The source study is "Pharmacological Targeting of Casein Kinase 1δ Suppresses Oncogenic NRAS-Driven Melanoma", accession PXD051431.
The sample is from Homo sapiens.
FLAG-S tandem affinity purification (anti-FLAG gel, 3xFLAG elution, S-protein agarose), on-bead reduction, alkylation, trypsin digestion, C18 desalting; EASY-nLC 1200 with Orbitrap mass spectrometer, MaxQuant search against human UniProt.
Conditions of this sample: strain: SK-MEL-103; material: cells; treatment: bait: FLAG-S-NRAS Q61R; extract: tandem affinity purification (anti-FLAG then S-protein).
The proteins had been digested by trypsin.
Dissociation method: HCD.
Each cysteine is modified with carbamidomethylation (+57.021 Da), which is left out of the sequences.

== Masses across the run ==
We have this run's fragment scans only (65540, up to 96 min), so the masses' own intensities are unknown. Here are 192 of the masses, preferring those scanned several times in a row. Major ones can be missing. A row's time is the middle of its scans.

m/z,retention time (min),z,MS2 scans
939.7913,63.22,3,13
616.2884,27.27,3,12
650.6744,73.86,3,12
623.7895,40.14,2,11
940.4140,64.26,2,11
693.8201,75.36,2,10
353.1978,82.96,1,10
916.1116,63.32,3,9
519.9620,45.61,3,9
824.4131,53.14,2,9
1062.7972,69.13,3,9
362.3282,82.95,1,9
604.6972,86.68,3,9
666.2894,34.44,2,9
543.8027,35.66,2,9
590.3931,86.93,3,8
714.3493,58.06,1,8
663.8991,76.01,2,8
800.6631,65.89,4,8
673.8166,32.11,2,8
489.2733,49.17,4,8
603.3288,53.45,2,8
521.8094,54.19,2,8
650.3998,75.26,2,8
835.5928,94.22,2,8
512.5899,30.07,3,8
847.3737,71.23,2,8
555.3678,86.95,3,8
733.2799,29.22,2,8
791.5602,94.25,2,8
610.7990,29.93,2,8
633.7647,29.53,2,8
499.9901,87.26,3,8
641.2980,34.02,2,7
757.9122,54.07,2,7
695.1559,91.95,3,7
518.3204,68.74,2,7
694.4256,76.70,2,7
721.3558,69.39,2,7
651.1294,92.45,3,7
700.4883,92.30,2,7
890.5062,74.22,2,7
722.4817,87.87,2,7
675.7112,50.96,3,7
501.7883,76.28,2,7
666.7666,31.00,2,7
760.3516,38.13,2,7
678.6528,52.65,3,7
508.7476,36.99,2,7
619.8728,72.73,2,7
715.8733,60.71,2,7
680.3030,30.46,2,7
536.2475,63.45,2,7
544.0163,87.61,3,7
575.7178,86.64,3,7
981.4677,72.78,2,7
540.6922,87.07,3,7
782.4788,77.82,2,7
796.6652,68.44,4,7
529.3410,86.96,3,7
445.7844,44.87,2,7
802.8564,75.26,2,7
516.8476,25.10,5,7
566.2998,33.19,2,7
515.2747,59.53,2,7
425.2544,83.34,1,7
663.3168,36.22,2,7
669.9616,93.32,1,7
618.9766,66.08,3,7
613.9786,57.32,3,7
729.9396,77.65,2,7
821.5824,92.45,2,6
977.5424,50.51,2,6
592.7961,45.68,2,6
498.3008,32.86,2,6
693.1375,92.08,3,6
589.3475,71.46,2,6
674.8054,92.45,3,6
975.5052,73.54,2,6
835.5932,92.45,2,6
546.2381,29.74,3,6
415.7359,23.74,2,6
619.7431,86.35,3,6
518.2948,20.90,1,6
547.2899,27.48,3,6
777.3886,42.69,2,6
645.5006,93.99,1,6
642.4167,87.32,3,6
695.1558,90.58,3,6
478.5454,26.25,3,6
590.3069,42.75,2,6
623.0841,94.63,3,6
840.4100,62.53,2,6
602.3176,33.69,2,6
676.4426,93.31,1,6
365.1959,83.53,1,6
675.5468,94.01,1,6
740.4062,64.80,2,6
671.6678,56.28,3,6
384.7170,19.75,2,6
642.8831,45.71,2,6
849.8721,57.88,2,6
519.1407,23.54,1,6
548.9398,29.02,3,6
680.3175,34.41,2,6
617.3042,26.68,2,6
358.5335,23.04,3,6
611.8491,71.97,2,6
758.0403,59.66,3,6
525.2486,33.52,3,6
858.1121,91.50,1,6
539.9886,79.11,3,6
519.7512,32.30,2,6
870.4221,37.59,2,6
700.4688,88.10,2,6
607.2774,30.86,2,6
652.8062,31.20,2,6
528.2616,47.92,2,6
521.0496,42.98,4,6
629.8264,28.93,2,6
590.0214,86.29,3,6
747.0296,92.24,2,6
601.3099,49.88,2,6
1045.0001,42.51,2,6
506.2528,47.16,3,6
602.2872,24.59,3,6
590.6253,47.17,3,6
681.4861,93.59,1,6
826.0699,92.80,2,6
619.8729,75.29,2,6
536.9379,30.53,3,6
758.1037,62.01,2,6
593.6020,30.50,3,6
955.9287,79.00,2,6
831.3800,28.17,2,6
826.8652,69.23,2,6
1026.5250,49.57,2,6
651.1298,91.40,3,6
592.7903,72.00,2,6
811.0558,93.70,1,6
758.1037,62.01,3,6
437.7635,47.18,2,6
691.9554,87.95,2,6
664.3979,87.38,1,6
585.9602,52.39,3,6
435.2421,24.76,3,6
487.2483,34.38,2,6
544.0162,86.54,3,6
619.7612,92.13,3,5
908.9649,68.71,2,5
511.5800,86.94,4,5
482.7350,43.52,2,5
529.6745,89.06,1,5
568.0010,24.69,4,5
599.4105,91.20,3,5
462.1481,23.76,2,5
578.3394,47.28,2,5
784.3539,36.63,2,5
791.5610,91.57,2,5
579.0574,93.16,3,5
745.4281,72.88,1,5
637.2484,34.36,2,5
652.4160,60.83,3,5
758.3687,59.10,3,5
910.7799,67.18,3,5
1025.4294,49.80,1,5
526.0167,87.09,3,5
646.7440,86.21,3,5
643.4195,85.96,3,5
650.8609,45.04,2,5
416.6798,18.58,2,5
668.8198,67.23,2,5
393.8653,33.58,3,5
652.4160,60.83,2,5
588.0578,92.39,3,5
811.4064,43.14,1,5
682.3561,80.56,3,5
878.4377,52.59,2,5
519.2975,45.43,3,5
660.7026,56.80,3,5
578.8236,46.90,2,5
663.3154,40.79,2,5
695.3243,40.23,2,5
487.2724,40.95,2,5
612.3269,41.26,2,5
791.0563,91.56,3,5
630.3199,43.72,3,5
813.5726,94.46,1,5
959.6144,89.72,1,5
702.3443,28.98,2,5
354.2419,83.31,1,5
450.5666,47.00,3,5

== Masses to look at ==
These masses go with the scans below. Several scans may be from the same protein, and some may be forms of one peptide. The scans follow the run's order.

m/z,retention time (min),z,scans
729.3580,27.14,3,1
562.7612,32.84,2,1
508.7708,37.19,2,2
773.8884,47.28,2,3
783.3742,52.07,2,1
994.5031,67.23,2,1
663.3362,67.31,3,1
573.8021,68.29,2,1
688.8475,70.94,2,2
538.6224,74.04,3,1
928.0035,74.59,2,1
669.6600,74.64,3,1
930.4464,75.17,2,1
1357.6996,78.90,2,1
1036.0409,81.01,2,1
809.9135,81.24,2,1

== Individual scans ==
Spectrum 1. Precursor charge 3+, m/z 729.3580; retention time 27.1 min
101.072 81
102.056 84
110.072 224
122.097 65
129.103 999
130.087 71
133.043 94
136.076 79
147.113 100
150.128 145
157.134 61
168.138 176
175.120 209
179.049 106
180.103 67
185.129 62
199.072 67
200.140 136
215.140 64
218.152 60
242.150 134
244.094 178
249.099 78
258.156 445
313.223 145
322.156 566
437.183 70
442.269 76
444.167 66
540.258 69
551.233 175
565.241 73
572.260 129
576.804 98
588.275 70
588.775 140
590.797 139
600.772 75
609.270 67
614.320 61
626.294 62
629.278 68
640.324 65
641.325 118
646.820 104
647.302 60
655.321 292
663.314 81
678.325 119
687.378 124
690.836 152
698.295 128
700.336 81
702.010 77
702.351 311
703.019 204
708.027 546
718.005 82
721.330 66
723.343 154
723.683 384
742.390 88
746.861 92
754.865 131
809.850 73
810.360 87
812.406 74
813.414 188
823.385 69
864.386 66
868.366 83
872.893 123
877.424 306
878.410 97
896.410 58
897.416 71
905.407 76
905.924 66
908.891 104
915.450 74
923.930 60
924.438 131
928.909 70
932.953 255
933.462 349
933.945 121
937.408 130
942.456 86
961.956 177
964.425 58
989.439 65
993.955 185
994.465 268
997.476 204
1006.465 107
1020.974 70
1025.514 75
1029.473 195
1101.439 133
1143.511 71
Peaks accounted for:
* 101.072 = immonium Q
* 102.056 = immonium E
* 110.072 = immonium H
* 175.120 = y1
* 200.140 = b2
* 258.156 = y2-CH4SO
* 313.223 = b3
* 322.156 = y2
* 437.183 = y3
* 442.269 = b4
* 565.241 = y4
* 572.260 = y9++
* 590.797 = b10++
* 614.320 = y5-CH4SO
* 629.278 = y10++
* 646.820 = b11-NH3++
* 655.321 = b11++
* 678.325 = y5
* 690.836 = b12++
* 723.343 = p-H2O+++
* 723.683 = p-NH3+++
* 754.865 = b13++
* 813.414 = y7-CH4SO
* 864.386 = y14-NH3++
* 872.893 = y14++
* 877.424 = y7
* 924.438 = b16-NH3++
* 928.909 = y15-NH3++
* 932.953 = b16++
* 933.462 = b16++ 13C
* 937.408 = y15++
* 942.456 = y8-CH4SO
* 961.956 = y16-CH4SO++
* 989.439 = y8-NH3
* 993.955 = y16++
* 994.465 = y16++ 13C
* 997.476 = b17-H2O++
* 1006.465 = y8
* 1020.974 = y17-NH3++
* 1025.514 = b9-H2O
* 1029.473 = y17++
* 1143.511 = y9
Rank 1: KALEEETKNHEAQIQDM[Oxidation]R
Reliability: 0.99

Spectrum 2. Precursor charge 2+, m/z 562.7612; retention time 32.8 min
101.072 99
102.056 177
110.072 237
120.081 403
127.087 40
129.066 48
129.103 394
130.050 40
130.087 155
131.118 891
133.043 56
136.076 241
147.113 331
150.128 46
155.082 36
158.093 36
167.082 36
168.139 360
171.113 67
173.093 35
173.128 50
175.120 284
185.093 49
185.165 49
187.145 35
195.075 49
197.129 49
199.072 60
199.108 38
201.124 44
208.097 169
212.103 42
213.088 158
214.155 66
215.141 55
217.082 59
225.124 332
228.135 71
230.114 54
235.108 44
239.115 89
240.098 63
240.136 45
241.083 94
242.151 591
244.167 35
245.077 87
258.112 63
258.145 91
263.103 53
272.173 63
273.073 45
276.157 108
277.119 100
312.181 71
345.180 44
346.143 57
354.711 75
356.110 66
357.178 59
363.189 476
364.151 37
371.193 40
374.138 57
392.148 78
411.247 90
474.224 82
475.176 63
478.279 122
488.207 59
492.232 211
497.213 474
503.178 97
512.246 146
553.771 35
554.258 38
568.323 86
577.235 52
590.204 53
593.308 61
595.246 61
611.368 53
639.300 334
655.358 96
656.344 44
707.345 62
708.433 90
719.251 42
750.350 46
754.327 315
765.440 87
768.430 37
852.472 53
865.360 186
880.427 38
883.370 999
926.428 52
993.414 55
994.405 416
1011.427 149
Peaks accounted for:
* 101.072 = immonium Q
* 102.056 = immonium E
* 120.081 = immonium F
* 129.103 = y1-H2O
* 130.087 = y1-NH3
* 147.113 = y1
* 199.072 = int(ES-H2O)
* 214.155 = a2
* 217.082 = int(ES)
* 225.124 = b2-NH3
* 235.108 = int(DF-CO)
* 242.151 = b2
* 245.077 = int(ED)
* 258.145 = y2-H2O
* 263.103 = int(DF)
* 276.157 = y2
* 277.119 = int(FE)
* 345.180 = y3-H2O
* 346.143 = int(FES-H2O)
* 363.189 = y3
* 364.151 = int(FES)
* 371.193 = b3
* 374.138 = int(EDF-H2O)
* 392.148 = int(EDF)
* 474.224 = y4-H2O
* 492.232 = y4
* 497.213 = y8-H2O++
* 639.300 = y5
* 754.327 = y6
* 865.360 = y7-H2O
* 883.370 = y7
* 993.414 = y8-H2O
* 994.405 = y8-NH3
* 1011.427 = y8
Rank 1: LQEDFESEK
Reliability: 0.99

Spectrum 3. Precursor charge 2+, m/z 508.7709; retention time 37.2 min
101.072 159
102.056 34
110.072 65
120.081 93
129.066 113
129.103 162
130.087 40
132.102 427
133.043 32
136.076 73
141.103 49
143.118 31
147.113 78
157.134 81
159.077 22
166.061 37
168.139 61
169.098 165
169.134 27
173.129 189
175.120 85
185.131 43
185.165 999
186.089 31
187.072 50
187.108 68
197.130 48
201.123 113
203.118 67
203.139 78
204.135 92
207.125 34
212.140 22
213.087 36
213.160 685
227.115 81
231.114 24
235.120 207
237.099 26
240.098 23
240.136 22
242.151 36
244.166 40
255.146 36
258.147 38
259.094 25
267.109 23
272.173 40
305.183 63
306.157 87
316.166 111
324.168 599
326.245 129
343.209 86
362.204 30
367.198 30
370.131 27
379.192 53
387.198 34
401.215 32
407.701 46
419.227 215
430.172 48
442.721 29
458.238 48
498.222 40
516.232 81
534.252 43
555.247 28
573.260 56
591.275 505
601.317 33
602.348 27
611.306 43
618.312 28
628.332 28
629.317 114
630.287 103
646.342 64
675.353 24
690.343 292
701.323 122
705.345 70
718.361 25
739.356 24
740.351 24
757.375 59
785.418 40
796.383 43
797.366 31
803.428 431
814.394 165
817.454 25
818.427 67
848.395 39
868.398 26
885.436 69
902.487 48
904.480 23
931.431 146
Peaks accounted for:
* 101.072 = immonium Q
* 102.056 = immonium E
* 132.102 = y1
* 185.131 = y2-H2O
* 203.139 = y2
* 240.136 = b2-H2O
* 242.151 = y3-H2O
* 258.147 = b2
* 306.157 = b5-H2O++
* 379.192 = b6++
* 407.701 = b7++
* 498.222 = b4-H2O
* 516.232 = b4
* 611.306 = b5-H2O
* 629.317 = b5
* 740.351 = b6-NH3
* 757.375 = b6
* 796.383 = b7-H2O
* 797.366 = b7-NH3
* 814.394 = b7
* 885.436 = b8
Rank 1: KEEELQGAL
Reliability: 0.99

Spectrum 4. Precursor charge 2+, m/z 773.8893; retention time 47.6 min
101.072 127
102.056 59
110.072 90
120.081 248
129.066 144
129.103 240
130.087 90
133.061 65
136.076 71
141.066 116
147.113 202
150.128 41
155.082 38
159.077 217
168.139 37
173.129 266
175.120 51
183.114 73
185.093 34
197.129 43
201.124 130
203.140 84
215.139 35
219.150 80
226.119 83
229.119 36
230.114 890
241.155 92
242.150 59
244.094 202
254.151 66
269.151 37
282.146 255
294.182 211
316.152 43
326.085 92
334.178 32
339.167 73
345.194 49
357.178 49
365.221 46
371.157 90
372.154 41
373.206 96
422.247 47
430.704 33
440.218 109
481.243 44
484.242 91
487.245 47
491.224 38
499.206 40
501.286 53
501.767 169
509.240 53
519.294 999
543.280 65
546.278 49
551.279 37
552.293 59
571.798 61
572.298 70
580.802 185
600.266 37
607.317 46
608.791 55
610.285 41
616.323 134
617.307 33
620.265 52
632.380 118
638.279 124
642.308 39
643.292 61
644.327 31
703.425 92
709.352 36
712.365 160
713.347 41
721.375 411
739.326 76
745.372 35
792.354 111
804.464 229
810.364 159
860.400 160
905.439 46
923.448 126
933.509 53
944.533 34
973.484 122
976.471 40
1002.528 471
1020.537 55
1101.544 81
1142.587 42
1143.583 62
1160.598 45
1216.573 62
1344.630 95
Peaks accounted for:
* 101.072 = immonium Q
* 102.056 = immonium E
* 203.140 = y2
* 430.704 = b8++
* 487.245 = b9++
* 543.280 = b5
* 551.279 = b10++
* 608.791 = b11++
* 644.327 = b6
* 745.372 = b7
* 860.400 = b8
* 973.484 = b9
* 1101.544 = b10
* 1216.573 = b11
* 1344.630 = b12
Rank 1: KLDGETTDLQDQIA
Reliability: 0.90

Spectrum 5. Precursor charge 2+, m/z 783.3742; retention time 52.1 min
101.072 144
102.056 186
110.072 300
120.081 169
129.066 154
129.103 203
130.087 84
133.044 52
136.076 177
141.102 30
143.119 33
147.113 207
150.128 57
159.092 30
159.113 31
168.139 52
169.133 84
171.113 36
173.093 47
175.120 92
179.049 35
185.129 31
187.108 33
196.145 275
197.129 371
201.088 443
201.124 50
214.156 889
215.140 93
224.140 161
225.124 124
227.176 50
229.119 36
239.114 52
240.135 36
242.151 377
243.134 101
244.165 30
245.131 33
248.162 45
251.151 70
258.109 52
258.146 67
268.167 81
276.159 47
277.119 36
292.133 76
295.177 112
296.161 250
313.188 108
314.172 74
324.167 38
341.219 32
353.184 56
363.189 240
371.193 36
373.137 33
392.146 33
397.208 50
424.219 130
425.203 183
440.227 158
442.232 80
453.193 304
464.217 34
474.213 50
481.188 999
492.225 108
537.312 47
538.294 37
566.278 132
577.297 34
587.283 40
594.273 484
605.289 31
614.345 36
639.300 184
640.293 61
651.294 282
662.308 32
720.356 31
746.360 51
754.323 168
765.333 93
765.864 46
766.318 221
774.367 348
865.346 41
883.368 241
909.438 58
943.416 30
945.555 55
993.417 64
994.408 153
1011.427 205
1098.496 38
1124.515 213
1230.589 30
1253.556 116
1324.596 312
Against scan 2, this peptide measures about 441.23 Da heavier. Shared peaks include scan 2's y1, y2, y3, y5, y6, y7 and y8.
Peaks accounted for:
* 101.072 = a1
* 102.056 = immonium E
* 120.081 = immonium F
* 129.103 = y1-H2O
* 130.087 = y1-NH3
* 147.113 = y1
* 173.093 = int(AE-CO)
* 185.129 = int(IA)
* 201.088 = int(AE)
* 214.156 = a2
* 215.140 = int(EL-CO)
* 224.140 = b2-H2O
* 225.124 = b2-NH3
* 242.151 = b2
* 243.134 = int(EL)
* 258.109 = int(QE)
* 258.146 = y2-H2O
* 276.159 = y2
* 277.119 = int(FE)
* 295.177 = b3-H2O
* 296.161 = b3-NH3
* 313.188 = b3
* 314.172 = int(IAE)
* 353.184 = int(ELQ-H2O)
* 363.189 = y3
* 371.193 = int(ELQ)
* 373.137 = int(QED)
* 392.146 = int(EDF)
* 424.219 = b4-H2O
* 425.203 = b4-NH3
* 442.232 = b4
* 538.294 = b5-NH3
* 639.300 = y5
* 754.323 = y6
* 774.367 = p-H2O++
* 883.368 = y7
* 909.438 = b8-H2O
* 993.417 = y8-H2O
* 994.408 = y8-NH3
* 1011.427 = y8
* 1124.515 = y9
* 1253.556 = y10
* 1324.596 = y11
Rank 1: QIAELQEDFESEK
Reliability: 0.99

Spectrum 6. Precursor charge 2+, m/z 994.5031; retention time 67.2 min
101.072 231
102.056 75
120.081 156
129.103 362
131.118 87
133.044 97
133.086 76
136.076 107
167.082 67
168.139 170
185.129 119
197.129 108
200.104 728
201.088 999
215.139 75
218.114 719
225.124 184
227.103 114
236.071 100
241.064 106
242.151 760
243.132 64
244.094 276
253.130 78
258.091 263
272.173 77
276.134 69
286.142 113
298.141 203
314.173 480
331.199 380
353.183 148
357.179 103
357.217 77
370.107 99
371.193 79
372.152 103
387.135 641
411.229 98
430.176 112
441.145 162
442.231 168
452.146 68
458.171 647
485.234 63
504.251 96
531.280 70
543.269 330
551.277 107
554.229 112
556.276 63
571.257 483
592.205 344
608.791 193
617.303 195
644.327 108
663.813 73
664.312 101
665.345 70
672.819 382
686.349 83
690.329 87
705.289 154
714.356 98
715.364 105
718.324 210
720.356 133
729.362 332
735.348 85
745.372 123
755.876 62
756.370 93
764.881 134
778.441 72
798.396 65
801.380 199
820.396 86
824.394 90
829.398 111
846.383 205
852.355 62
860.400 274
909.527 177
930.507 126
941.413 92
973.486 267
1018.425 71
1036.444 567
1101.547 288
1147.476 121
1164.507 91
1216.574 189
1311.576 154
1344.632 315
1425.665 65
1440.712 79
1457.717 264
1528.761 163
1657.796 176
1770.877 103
Relative to scan 4, the neutral mass is about 441.23 Da heavier. Shared peaks include that scan's b7, b8, b9, b10, b10++, b11, b11++ and b12.
Peaks accounted for:
* 101.072 = immonium Q
* 102.056 = immonium E
* 200.104 = y2-H2O
* 201.088 = y2-NH3
* 218.114 = y2
* 286.142 = int(LDG)
* 314.173 = y3-NH3
* 331.199 = y3
* 353.183 = int(ELQ-H2O)
* 357.179 = int(DLQ)
* 357.217 = b3
* 371.193 = int(ELQ)
* 372.152 = int(QDQ)
* 442.231 = y4-H2O
* 485.234 = int(LQDQ)
* 531.280 = y5
* 551.277 = b10++
* 608.791 = b11++
* 644.327 = b6
* 663.813 = b12-H2O++
* 664.312 = b12-NH3++
* 672.819 = b12++
* 720.356 = b13-H2O++
* 729.362 = b13++
* 745.372 = b7
* 755.876 = b14-H2O++
* 756.370 = b14-NH3++
* 764.881 = b14++
* 820.396 = b15-H2O++
* 829.398 = b15++
* 860.400 = b8
* 973.486 = b9
* 1101.547 = b10
* 1216.574 = b11
* 1344.632 = b12
* 1457.717 = b13
* 1528.761 = b14
* 1657.796 = b15
* 1770.877 = b16
Rank 1: KLDGETTDLQDQIAELQA
Reliability: 0.99

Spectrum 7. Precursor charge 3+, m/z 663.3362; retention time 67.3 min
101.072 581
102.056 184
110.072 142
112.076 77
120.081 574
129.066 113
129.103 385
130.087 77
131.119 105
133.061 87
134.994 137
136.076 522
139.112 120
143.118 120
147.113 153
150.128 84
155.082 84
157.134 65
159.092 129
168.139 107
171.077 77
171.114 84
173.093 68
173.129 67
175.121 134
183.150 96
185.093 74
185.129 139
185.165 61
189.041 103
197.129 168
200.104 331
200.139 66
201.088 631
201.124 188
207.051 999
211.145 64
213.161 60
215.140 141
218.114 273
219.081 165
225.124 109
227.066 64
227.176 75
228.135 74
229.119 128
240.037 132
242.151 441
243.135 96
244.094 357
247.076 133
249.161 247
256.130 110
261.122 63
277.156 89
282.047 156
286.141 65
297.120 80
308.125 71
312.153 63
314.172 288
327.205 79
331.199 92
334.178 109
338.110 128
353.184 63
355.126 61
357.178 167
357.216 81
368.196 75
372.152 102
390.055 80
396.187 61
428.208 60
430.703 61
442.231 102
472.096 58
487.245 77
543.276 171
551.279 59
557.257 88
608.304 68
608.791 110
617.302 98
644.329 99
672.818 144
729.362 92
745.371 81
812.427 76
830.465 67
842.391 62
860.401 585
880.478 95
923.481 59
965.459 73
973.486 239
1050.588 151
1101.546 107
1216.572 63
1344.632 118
The same neutral mass as scan 6, at another charge and at about the same time. Shared peaks include that scan's b10++, b11, b11++, b12, b12++, b13++, y2 and y3.
Peaks accounted for:
* 101.072 = immonium Q
* 102.056 = immonium E
* 200.104 = y2-H2O
* 201.088 = y2-NH3
* 218.114 = y2
* 286.141 = int(LDG)
* 314.172 = y3-NH3
* 331.199 = y3
* 357.178 = int(DLQ)
* 357.216 = b3
* 372.152 = int(QDQ)
* 430.703 = b8++
* 442.231 = y4-H2O
* 487.245 = b9++
* 543.276 = b5
* 551.279 = b10++
* 608.791 = b11++
* 644.329 = b6
* 672.818 = b12++
* 729.362 = b13++
* 745.371 = b7
* 842.391 = b8-H2O
* 860.401 = b8
* 973.486 = b9
* 1101.546 = b10
* 1216.572 = b11
* 1344.632 = b12
Rank 1: KLDGETTDLQDQIAELQA
Reliability: 0.99

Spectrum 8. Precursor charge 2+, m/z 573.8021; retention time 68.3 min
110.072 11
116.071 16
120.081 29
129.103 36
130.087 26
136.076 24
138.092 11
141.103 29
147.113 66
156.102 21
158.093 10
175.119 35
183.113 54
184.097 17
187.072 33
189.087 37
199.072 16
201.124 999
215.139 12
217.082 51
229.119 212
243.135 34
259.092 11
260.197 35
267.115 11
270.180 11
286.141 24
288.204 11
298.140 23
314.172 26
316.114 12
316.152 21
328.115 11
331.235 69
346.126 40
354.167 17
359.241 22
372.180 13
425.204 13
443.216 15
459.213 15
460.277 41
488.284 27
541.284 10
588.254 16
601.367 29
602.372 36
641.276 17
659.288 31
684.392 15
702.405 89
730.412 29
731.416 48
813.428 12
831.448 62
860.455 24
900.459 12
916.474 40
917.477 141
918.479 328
Peaks accounted for:
* 129.103 = y1-H2O
* 130.087 = y1-NH3
* 147.113 = y1
* 189.087 = int(SE-CO)
* 199.072 = int(SE-H2O)
* 201.124 = a2
* 215.139 = int(EL-CO)
* 217.082 = int(SE)
* 229.119 = b2
* 243.135 = int(EL)
* 259.092 = int(EE)
* 260.197 = y2
* 298.140 = b3-H2O
* 314.172 = int(LEA)
* 316.152 = b3
* 328.115 = int(SEE-H2O)
* 331.235 = y3
* 346.126 = int(SEE)
* 354.167 = int(EEL-H2O)
* 372.180 = int(EEL)
* 443.216 = int(ELEA)
* 459.213 = int(LSEE)
* 460.277 = y4
* 684.392 = y6-H2O
* 702.405 = y6
* 831.448 = y7
* 918.479 = y8
Rank 1: DLSEELEALK
Reliability: 0.99

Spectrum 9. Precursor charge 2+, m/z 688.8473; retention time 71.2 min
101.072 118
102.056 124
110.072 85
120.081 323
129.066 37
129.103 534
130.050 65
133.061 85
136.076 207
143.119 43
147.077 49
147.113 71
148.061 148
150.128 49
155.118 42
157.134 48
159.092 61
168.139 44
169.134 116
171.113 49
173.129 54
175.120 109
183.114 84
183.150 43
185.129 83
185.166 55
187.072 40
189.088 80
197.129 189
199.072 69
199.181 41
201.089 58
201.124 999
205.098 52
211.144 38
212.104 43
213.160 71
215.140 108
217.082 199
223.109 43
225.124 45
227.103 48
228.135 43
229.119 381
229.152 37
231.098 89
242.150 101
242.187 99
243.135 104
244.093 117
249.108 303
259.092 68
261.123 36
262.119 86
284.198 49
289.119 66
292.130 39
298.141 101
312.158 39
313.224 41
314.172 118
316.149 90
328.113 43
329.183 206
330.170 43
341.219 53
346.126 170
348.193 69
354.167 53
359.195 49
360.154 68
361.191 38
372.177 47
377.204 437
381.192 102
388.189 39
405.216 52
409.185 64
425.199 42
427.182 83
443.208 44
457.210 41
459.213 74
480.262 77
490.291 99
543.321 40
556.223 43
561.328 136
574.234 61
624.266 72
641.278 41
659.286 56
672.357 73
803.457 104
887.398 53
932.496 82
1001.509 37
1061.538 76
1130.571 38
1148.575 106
Relative to scan 8, the neutral mass is about 230.09 Da heavier. The peaks in common include scan 8's b2 and b3. Shifted by that mass: that scan's y1 to 377.204 (y3 here), y2 to 490.291 (y4 here), y3 to 561.328 (y5 here), y6 to 932.496 (y8 here), y7 to 1061.538 (y9 here).
Peaks accounted for:
* 102.056 = immonium E
* 130.050 = y1-H2O
* 148.061 = y1
* 201.124 = a2
* 229.119 = b2
* 231.098 = y2-H2O
* 249.108 = y2
* 298.141 = b3-H2O
* 312.158 = int(LSE-H2O)
* 313.224 = int(ALK)
* 314.172 = int(LEA)
* 316.149 = b3
* 328.113 = int(SEE-H2O)
* 330.170 = int(LSE)
* 346.126 = int(SEE)
* 354.167 = int(EEL-H2O)
* 359.195 = y3-H2O
* 372.177 = int(EEL)
* 377.204 = y3
* 427.182 = b4-H2O
* 459.213 = int(LSEE)
* 490.291 = y4
* 543.321 = y5-H2O
* 556.223 = b5-H2O
* 561.328 = y5
* 574.234 = b5
* 672.357 = y6-H2O
* 803.457 = y7
* 887.398 = b8
* 932.496 = y8
* 1061.538 = y9
* 1130.571 = y10-H2O
* 1148.575 = y10
Rank 1: DLSEELEALKTE
Reliability: 0.99

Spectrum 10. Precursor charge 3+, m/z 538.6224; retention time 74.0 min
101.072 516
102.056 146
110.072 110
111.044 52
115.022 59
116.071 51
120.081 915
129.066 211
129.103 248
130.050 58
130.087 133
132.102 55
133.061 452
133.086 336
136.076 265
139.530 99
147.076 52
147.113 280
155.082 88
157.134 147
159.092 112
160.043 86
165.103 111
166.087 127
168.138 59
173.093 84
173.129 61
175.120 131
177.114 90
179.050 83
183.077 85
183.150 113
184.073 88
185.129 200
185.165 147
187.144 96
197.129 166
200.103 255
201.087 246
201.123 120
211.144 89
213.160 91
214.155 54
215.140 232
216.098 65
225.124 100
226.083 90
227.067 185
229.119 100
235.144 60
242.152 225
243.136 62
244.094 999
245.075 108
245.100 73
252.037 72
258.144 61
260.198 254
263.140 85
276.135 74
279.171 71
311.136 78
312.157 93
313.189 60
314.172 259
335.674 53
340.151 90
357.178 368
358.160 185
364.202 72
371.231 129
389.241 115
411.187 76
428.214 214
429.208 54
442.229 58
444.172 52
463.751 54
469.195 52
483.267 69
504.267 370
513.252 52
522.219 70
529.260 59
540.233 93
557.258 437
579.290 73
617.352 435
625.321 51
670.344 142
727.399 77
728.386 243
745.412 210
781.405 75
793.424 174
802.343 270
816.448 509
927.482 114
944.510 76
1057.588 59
Peaks accounted for:
* 101.072 = immonium Q
* 102.056 = immonium E
* 129.103 = y1-H2O
* 130.087 = y1-NH3
* 147.113 = y1
* 216.098 = a2
* 226.083 = b2-H2O
* 227.067 = b2-NH3
* 244.094 = b2
* 260.198 = y2
* 313.189 = int(QIA)
* 314.172 = int(IAE)
* 340.151 = b3-NH3
* 357.178 = b3
* 358.160 = int(IDE)
* 364.202 = y6-H2O++
* 371.231 = y3-H2O
* 389.241 = y3
* 411.187 = b4-NH3
* 428.214 = b4
* 442.229 = int(QIAE)
* 463.751 = y8-H2O++
* 504.267 = y4
* 529.260 = a5
* 540.233 = b5-NH3
* 557.258 = b5
* 617.352 = y5
* 670.344 = b6
* 727.399 = y6-H2O
* 728.386 = y6-NH3
* 745.412 = y6
* 816.448 = y7
* 927.482 = y8-NH3
* 944.510 = y8
* 1057.588 = y9
Rank 1: DQIAELQAQIDELK
Reliability: 0.99

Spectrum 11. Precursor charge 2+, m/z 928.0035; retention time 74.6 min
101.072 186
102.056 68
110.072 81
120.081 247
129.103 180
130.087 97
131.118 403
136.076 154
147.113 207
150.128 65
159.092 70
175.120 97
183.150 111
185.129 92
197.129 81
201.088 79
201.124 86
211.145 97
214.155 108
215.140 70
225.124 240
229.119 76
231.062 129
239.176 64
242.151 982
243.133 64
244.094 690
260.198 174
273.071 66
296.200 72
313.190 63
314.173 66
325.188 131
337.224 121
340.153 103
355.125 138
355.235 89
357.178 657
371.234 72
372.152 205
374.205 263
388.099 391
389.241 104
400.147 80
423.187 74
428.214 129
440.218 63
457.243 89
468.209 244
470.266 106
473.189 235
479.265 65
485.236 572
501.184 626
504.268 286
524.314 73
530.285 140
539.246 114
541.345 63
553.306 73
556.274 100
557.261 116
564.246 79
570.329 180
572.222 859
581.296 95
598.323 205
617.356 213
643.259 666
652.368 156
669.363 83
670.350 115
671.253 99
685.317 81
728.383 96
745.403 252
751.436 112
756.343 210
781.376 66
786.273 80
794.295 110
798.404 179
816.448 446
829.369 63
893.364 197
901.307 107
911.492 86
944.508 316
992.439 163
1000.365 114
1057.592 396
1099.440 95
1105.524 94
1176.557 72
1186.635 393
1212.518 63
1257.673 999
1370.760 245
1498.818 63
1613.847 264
Compared with scan 10, the neutral mass is about 241.15 Da heavier. Recurring here: scan 10's y1, y2, y3, y4, y5, y7, y8 and y9. Shifted by that mass: scan 10's b2 to 485.236 (b4 here), b3 to 598.323 (b5 here), b4 to 669.363 (b6 here), b5 to 798.404 (b7 here), b6 to 911.492 (b8 here).
Peaks accounted for:
* 101.072 = immonium Q
* 102.056 = immonium E
* 129.103 = y1-H2O
* 130.087 = y1-NH3
* 147.113 = y1
* 185.129 = int(IA)
* 201.088 = int(AE)
* 201.124 = int(ID-CO)
* 214.155 = a2
* 215.140 = int(EL-CO)
* 225.124 = b2-NH3
* 229.119 = int(ID)
* 242.151 = b2
* 243.133 = int(EL)
* 244.094 = int(QD)
* 260.198 = y2
* 313.190 = int(QIA)
* 314.173 = int(IAE)
* 340.153 = b3-NH3
* 357.178 = b3
* 371.234 = y3-H2O
* 372.152 = int(QDQ)
* 389.241 = y3
* 428.214 = int(DQIA)
* 457.243 = a4
* 468.209 = b4-NH3
* 485.236 = b4
* 504.268 = y4
* 570.329 = a5
* 581.296 = b5-NH3
* 598.323 = b5
* 617.356 = y5
* 669.363 = b6
* 728.383 = y6-NH3
* 781.376 = b7-NH3
* 798.404 = b7
* 816.448 = y7
* 911.492 = b8
* 944.508 = y8
* 1057.592 = y9
* 1186.635 = y10
* 1257.673 = y11
* 1370.760 = y12
* 1498.818 = y13
* 1613.847 = y14
Rank 1: LQDQIAELQAQIDELK
Reliability: 0.99

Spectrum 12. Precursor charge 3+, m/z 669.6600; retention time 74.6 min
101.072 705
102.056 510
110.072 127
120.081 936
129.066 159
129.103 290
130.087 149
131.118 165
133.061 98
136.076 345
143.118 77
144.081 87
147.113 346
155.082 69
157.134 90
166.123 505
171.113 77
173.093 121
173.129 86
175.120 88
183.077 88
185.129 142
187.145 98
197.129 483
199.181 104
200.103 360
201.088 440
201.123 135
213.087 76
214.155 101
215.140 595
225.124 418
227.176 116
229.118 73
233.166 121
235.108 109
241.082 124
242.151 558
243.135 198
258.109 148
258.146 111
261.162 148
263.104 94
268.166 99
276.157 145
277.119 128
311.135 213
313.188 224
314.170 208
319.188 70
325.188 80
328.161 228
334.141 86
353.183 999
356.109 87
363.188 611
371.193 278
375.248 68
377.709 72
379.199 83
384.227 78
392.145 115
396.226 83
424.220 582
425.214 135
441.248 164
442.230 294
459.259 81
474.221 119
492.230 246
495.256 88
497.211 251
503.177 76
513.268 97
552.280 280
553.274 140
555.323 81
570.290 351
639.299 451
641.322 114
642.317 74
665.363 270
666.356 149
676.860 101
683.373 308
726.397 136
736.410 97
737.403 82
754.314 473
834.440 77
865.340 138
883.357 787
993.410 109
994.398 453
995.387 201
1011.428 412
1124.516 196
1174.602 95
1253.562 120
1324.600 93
Against scan 5, this peptide measures about 441.22 Da heavier. Recurring here: scan 5's y1, y2, y3, y5, y8, y9, y10 and y11. Moved by the same mass: scan 5's b2 to 683.373 (b6 here).
Peaks accounted for:
* 101.072 = immonium Q
* 102.056 = a1
* 120.081 = immonium F
* 129.103 = y1-H2O
* 130.087 = y1-NH3
* 147.113 = y1
* 157.134 = int(IA-CO)
* 173.093 = y3-H2O++
* 183.077 = int(AE-H2O)
* 185.129 = int(IA)
* 200.103 = int(QA)
* 201.088 = int(AE)
* 214.155 = int(LQ-CO)
* 215.140 = a2
* 225.124 = b2-H2O
* 235.108 = int(DF-CO)
* 242.151 = int(LQ)
* 243.135 = b2
* 258.109 = int(QE)
* 258.146 = y2-H2O
* 263.104 = int(DF)
* 276.157 = y2
* 277.119 = int(FE)
* 313.188 = int(LQA)
* 314.170 = int(IAE)
* 328.161 = int(QAQ)
* 353.183 = b3-H2O
* 363.188 = y3
* 371.193 = b3
* 384.227 = int(AQIA)
* 392.145 = int(EDF)
* 424.220 = b4-H2O
* 441.248 = int(LQAQ)
* 442.230 = b4
* 474.221 = y4-H2O
* 492.230 = y4
* 497.211 = y8-H2O++
* 552.280 = b5-H2O
* 570.290 = b5
* 639.299 = y5
* 665.363 = b6-H2O
* 683.373 = b6
* 993.410 = y8-H2O
* 994.398 = y8-NH3
* 1011.428 = y8
* 1124.516 = y9
* 1253.562 = y10
* 1324.600 = y11
Rank 1: ELQAQIAELQEDFESEK
Reliability: 0.99

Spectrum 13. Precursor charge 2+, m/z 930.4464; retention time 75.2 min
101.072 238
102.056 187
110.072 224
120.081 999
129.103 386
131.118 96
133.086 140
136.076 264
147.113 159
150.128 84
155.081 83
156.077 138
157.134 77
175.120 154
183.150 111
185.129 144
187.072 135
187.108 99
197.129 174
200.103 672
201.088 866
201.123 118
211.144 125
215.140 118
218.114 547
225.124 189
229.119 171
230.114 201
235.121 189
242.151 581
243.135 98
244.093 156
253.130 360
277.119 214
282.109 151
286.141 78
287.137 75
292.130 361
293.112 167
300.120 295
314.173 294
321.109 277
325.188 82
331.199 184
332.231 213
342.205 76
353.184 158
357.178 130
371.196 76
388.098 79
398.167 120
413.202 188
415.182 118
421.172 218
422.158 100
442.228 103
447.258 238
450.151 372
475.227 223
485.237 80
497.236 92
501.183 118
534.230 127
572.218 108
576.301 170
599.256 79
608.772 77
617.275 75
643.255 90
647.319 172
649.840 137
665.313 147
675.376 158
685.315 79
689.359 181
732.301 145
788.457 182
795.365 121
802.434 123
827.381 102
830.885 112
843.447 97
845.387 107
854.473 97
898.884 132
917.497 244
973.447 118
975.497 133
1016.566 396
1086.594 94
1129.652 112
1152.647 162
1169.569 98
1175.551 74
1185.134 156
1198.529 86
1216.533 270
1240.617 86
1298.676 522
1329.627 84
Against scan 7, this peptide measures about 128.11 Da lighter. Recurring here: that scan's y2 and y3. Shifted by that mass: scan 7's b7 to 617.275 (b6 here), b8 to 732.301 (b7 here), b9 to 845.387 (b8 here), b10 to 973.447 (b9 here), b12 to 1216.533 (b11 here).
Peaks accounted for:
* 101.072 = immonium Q
* 102.056 = immonium E
* 200.103 = y2-H2O
* 201.088 = y2-NH3
* 201.123 = a2
* 218.114 = y2
* 229.119 = b2
* 286.141 = b3
* 314.173 = y3-NH3
* 331.199 = y3
* 415.182 = b4
* 442.228 = y4-H2O
* 599.256 = b6-H2O
* 617.275 = b6
* 732.301 = b7
* 827.381 = b8-H2O
* 845.387 = b8
* 973.447 = b9
* 1198.529 = b11-H2O
* 1216.533 = b11
* 1329.627 = b12
Rank 1: LDGETTDLQDQIAELQA
Reliability: 0.90

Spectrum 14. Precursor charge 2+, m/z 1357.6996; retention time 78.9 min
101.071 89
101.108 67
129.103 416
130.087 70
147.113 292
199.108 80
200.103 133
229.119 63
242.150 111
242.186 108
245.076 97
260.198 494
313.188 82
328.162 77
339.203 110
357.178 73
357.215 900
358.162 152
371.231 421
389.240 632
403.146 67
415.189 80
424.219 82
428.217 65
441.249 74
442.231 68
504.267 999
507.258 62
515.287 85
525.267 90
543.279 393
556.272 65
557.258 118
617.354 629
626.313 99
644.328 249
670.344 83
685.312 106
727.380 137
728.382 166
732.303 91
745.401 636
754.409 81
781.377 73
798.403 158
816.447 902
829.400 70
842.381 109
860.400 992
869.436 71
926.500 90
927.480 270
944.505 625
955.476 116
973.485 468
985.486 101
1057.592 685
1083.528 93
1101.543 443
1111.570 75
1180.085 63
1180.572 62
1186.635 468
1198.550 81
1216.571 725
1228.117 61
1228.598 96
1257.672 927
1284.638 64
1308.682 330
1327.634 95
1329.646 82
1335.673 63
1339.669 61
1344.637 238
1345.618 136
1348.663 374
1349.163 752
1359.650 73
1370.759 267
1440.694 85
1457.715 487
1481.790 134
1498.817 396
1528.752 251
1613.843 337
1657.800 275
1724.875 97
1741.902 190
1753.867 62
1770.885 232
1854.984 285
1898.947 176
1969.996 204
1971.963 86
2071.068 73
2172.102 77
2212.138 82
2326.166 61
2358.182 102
Relative to scan 6, the neutral mass is about 726.39 Da heavier. Shared peaks include that scan's b10, b11, b12, b13, b14, b15, b15++ and b16. Shifted by that mass: that scan's y2 to 944.505 (y8 here), y3 to 1057.592 (y9 here), y5 to 1257.672 (y11 here).
Peaks accounted for:
* 101.071 = immonium Q
* 101.108 = a1
* 129.103 = y1-H2O
* 130.087 = y1-NH3
* 147.113 = y1
* 200.103 = int(QA)
* 229.119 = int(LD)
* 242.150 = int(LQ)
* 242.186 = b2
* 245.076 = int(DE)
* 260.198 = y2
* 313.188 = int(QIA)
* 328.162 = int(QAQ)
* 339.203 = b3-H2O
* 357.178 = int(DLQ)
* 357.215 = b3
* 358.162 = int(IDE)
* 371.231 = y3-H2O
* 389.240 = y3
* 403.146 = int(DGET)
* 428.217 = int(DQIA)
* 441.249 = int(LQAQ)
* 442.231 = int(QIAE)
* 504.267 = y4
* 515.287 = a5
* 525.267 = b5-H2O
* 543.279 = b5
* 617.354 = y5
* 626.313 = b6-H2O
* 644.328 = b6
* 728.382 = y6-NH3
* 816.447 = y7
* 829.400 = b15++
* 860.400 = b8
* 926.500 = y8-H2O
* 927.480 = y8-NH3
* 944.505 = y8
* 955.476 = b9-H2O
* 973.485 = b9
* 985.486 = b18++
* 1057.592 = y9
* 1083.528 = b10-H2O
* 1101.543 = b10
* 1186.635 = y10
* 1198.550 = b11-H2O
* 1216.571 = b11
* 1228.598 = y22-NH3++
* 1257.672 = y11
* 1284.638 = b23++
* 1344.637 = b12
* 1370.759 = y12
* 1440.694 = b13-NH3
* 1457.715 = b13
* 1481.790 = y13-NH3
* 1498.817 = y13
* 1528.752 = b14
* 1613.843 = y14
* 1657.800 = b15
* 1724.875 = y15-NH3
* 1741.902 = y15
* 1753.867 = b16-NH3
* 1770.885 = b16
* 1854.984 = y16
* 1898.947 = b17
* 1969.996 = b18
* 2071.068 = y18
* 2172.102 = y19
* 2326.166 = b21
* 2358.182 = y21
Rank 1: KLDGETTDLQDQIAELQAQIDELK
Reliability: 0.99

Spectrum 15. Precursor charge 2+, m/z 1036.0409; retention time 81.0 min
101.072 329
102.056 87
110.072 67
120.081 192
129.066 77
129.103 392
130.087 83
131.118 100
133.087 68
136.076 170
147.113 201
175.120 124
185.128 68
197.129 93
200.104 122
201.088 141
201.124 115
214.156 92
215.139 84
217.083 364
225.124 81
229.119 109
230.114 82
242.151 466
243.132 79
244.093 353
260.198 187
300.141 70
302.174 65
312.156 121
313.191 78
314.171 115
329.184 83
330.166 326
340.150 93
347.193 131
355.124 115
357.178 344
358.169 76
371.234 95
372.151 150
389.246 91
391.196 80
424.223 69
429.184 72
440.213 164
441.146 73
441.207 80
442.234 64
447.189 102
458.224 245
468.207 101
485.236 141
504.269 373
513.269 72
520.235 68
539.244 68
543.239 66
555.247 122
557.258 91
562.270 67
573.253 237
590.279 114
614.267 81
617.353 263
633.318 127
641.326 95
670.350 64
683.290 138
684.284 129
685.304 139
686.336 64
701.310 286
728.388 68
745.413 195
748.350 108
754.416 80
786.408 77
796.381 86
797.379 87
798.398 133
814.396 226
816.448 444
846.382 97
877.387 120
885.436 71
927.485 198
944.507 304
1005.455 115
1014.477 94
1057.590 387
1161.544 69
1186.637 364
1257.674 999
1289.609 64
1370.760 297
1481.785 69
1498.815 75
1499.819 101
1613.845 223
Relative to scan 11, the neutral mass is about 216.07 Da heavier. Recurring here: that scan's y7, y8, y9, y10, y11, y12, y13 and y14. Shifted by that mass: that scan's b2 to 458.224 (b4 here), b3 to 573.253 (b5 here), b4 to 701.310 (b6 here), b5 to 814.396 (b7 here), b6 to 885.436 (b8 here).
Peaks accounted for:
* 101.072 = immonium Q
* 102.056 = immonium E
* 129.103 = y1-H2O
* 130.087 = y1-NH3
* 147.113 = y1
* 185.128 = int(IA)
* 200.104 = int(QA)
* 201.088 = int(AE)
* 201.124 = int(DL-CO)
* 214.156 = int(LQ-CO)
* 215.139 = int(EL-CO)
* 217.083 = b2
* 225.124 = int(EL-H2O)
* 229.119 = int(DL)
* 242.151 = int(LQ)
* 243.132 = int(EL)
* 244.093 = int(QD)
* 260.198 = y2
* 302.174 = a3
* 312.156 = b3-H2O
* 313.191 = int(QIA)
* 314.171 = int(IAE)
* 330.166 = b3
* 357.178 = int(DLQ)
* 371.234 = y3-H2O
* 372.151 = int(QDQ)
* 440.213 = b4-H2O
* 442.234 = int(QIAE)
* 458.224 = b4
* 485.236 = int(LQDQ)
* 504.269 = y4
* 555.247 = b5-H2O
* 573.253 = b5
* 617.353 = y5
* 684.284 = b6-NH3
* 701.310 = b6
* 728.388 = y6-NH3
* 745.413 = y6
* 796.381 = b7-H2O
* 797.379 = b7-H2O 13C
* 814.396 = b7
* 816.448 = y7
* 885.436 = b8
* 927.485 = y8-NH3
* 944.507 = y8
* 1014.477 = b9
* 1057.590 = y9
* 1186.637 = y10
* 1257.674 = y11
* 1370.760 = y12
* 1481.785 = y13-NH3
* 1498.815 = y13
* 1499.819 = y13 13C
* 1613.845 = y14
Rank 1: TDLQDQIAELQAQIDELK
Reliability: 0.99

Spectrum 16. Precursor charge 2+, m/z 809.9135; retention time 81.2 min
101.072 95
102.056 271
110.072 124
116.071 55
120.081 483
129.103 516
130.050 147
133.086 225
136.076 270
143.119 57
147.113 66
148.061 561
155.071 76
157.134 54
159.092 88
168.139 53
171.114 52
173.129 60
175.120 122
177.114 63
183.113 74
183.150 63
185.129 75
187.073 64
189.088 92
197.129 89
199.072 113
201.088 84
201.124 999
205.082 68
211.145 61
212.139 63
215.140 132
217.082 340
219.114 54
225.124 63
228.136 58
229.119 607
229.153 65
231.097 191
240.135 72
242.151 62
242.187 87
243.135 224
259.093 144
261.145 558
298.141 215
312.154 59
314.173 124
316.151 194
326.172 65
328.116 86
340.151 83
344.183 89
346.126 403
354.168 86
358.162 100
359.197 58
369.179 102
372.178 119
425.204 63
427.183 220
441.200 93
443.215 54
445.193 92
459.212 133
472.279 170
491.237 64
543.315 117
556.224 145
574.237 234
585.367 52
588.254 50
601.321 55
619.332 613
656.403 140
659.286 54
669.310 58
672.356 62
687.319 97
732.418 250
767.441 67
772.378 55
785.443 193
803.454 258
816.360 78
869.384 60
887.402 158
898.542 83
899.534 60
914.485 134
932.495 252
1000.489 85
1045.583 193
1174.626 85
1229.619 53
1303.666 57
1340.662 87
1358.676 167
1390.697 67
Compared with scan 9, the neutral mass is about 242.13 Da heavier. Recurring here: scan 9's b2, b3, b5, b8 and y1. Moved by the same mass: that scan's y2 to 491.237 (y4 here), y3 to 619.332 (y5 here), y4 to 732.418 (y6 here), y5 to 803.454 (y7 here), y7 to 1045.583 (y9 here).
Peaks accounted for:
* 102.056 = immonium E
* 130.050 = y1-H2O
* 148.061 = y1
* 157.134 = int(AL-CO)
* 185.129 = int(AL)
* 189.088 = int(SE-CO)
* 199.072 = int(SE-H2O)
* 201.088 = int(EA)
* 201.124 = a2
* 217.082 = int(SE)
* 229.119 = b2
* 231.097 = int(TE)
* 242.187 = int(LK)
* 243.135 = y2-H2O
* 259.093 = int(EE)
* 261.145 = y2
* 298.141 = b3-H2O
* 314.173 = int(LEA)
* 316.151 = b3
* 326.172 = int(TEL-H2O)
* 328.116 = int(SEE-H2O)
* 344.183 = int(TEL)
* 346.126 = int(SEE)
* 372.178 = y3-H2O
* 427.183 = b4-H2O
* 443.215 = int(ELEA)
* 445.193 = b4
* 459.212 = int(LSEE)
* 472.279 = int(LKTE)
* 491.237 = y4
* 556.224 = b5-H2O
* 574.237 = b5
* 601.321 = y5-H2O
* 619.332 = y5
* 669.310 = b6-H2O
* 687.319 = b6
* 732.418 = y6
* 785.443 = y7-H2O
* 803.454 = y7
* 816.360 = b7
* 869.384 = b8-H2O
* 887.402 = b8
* 914.485 = y8-H2O
* 932.495 = y8
* 1000.489 = b9
* 1045.583 = y9
* 1174.626 = y10
* 1229.619 = b11
* 1303.666 = y11
* 1340.662 = b12-H2O
* 1358.676 = b12
* 1390.697 = y12
Rank 1: DLSEELEALKTELE
Reliability: 0.99

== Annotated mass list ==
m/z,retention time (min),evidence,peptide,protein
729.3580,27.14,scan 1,KALEEETKNHEAQIQDM[Oxidation]R,MYH10
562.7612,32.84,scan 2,LQEDFESEK,MYH10
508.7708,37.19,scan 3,KEEELQGAL,MYH10
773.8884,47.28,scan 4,KLDGETTDLQDQIA,MYH10
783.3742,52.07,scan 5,QIAELQEDFESEK,MYH10
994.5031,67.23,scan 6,KLDGETTDLQDQIAELQA,MYH10
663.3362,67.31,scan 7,KLDGETTDLQDQIAELQA,MYH10
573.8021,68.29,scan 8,DLSEELEALK,MYH10
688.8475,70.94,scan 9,DLSEELEALKTE,MYH10
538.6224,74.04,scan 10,DQIAELQAQIDELK,MYH10
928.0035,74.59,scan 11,LQDQIAELQAQIDELK,MYH10
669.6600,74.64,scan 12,ELQAQIAELQEDFESEK,MYH10
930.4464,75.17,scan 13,LDGETTDLQDQIAELQA,MYH10
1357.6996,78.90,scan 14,KLDGETTDLQDQIAELQAQIDELK,MYH10
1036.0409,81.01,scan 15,TDLQDQIAELQAQIDELK,MYH10
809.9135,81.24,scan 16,DLSEELEALKTELE,MYH10

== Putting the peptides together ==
- Scans 1, 2, 3, 4, 5, 6, 7, 8, 9, 10, 11, 12, 13, 14, 15 and 16: 15 peptides of Myosin-10 (MYH10, P35580). These scans cover residues 1059-1082, 1088-1096, 1115-1131, 1143-1156 and 1181-1198 of its 1976 residues.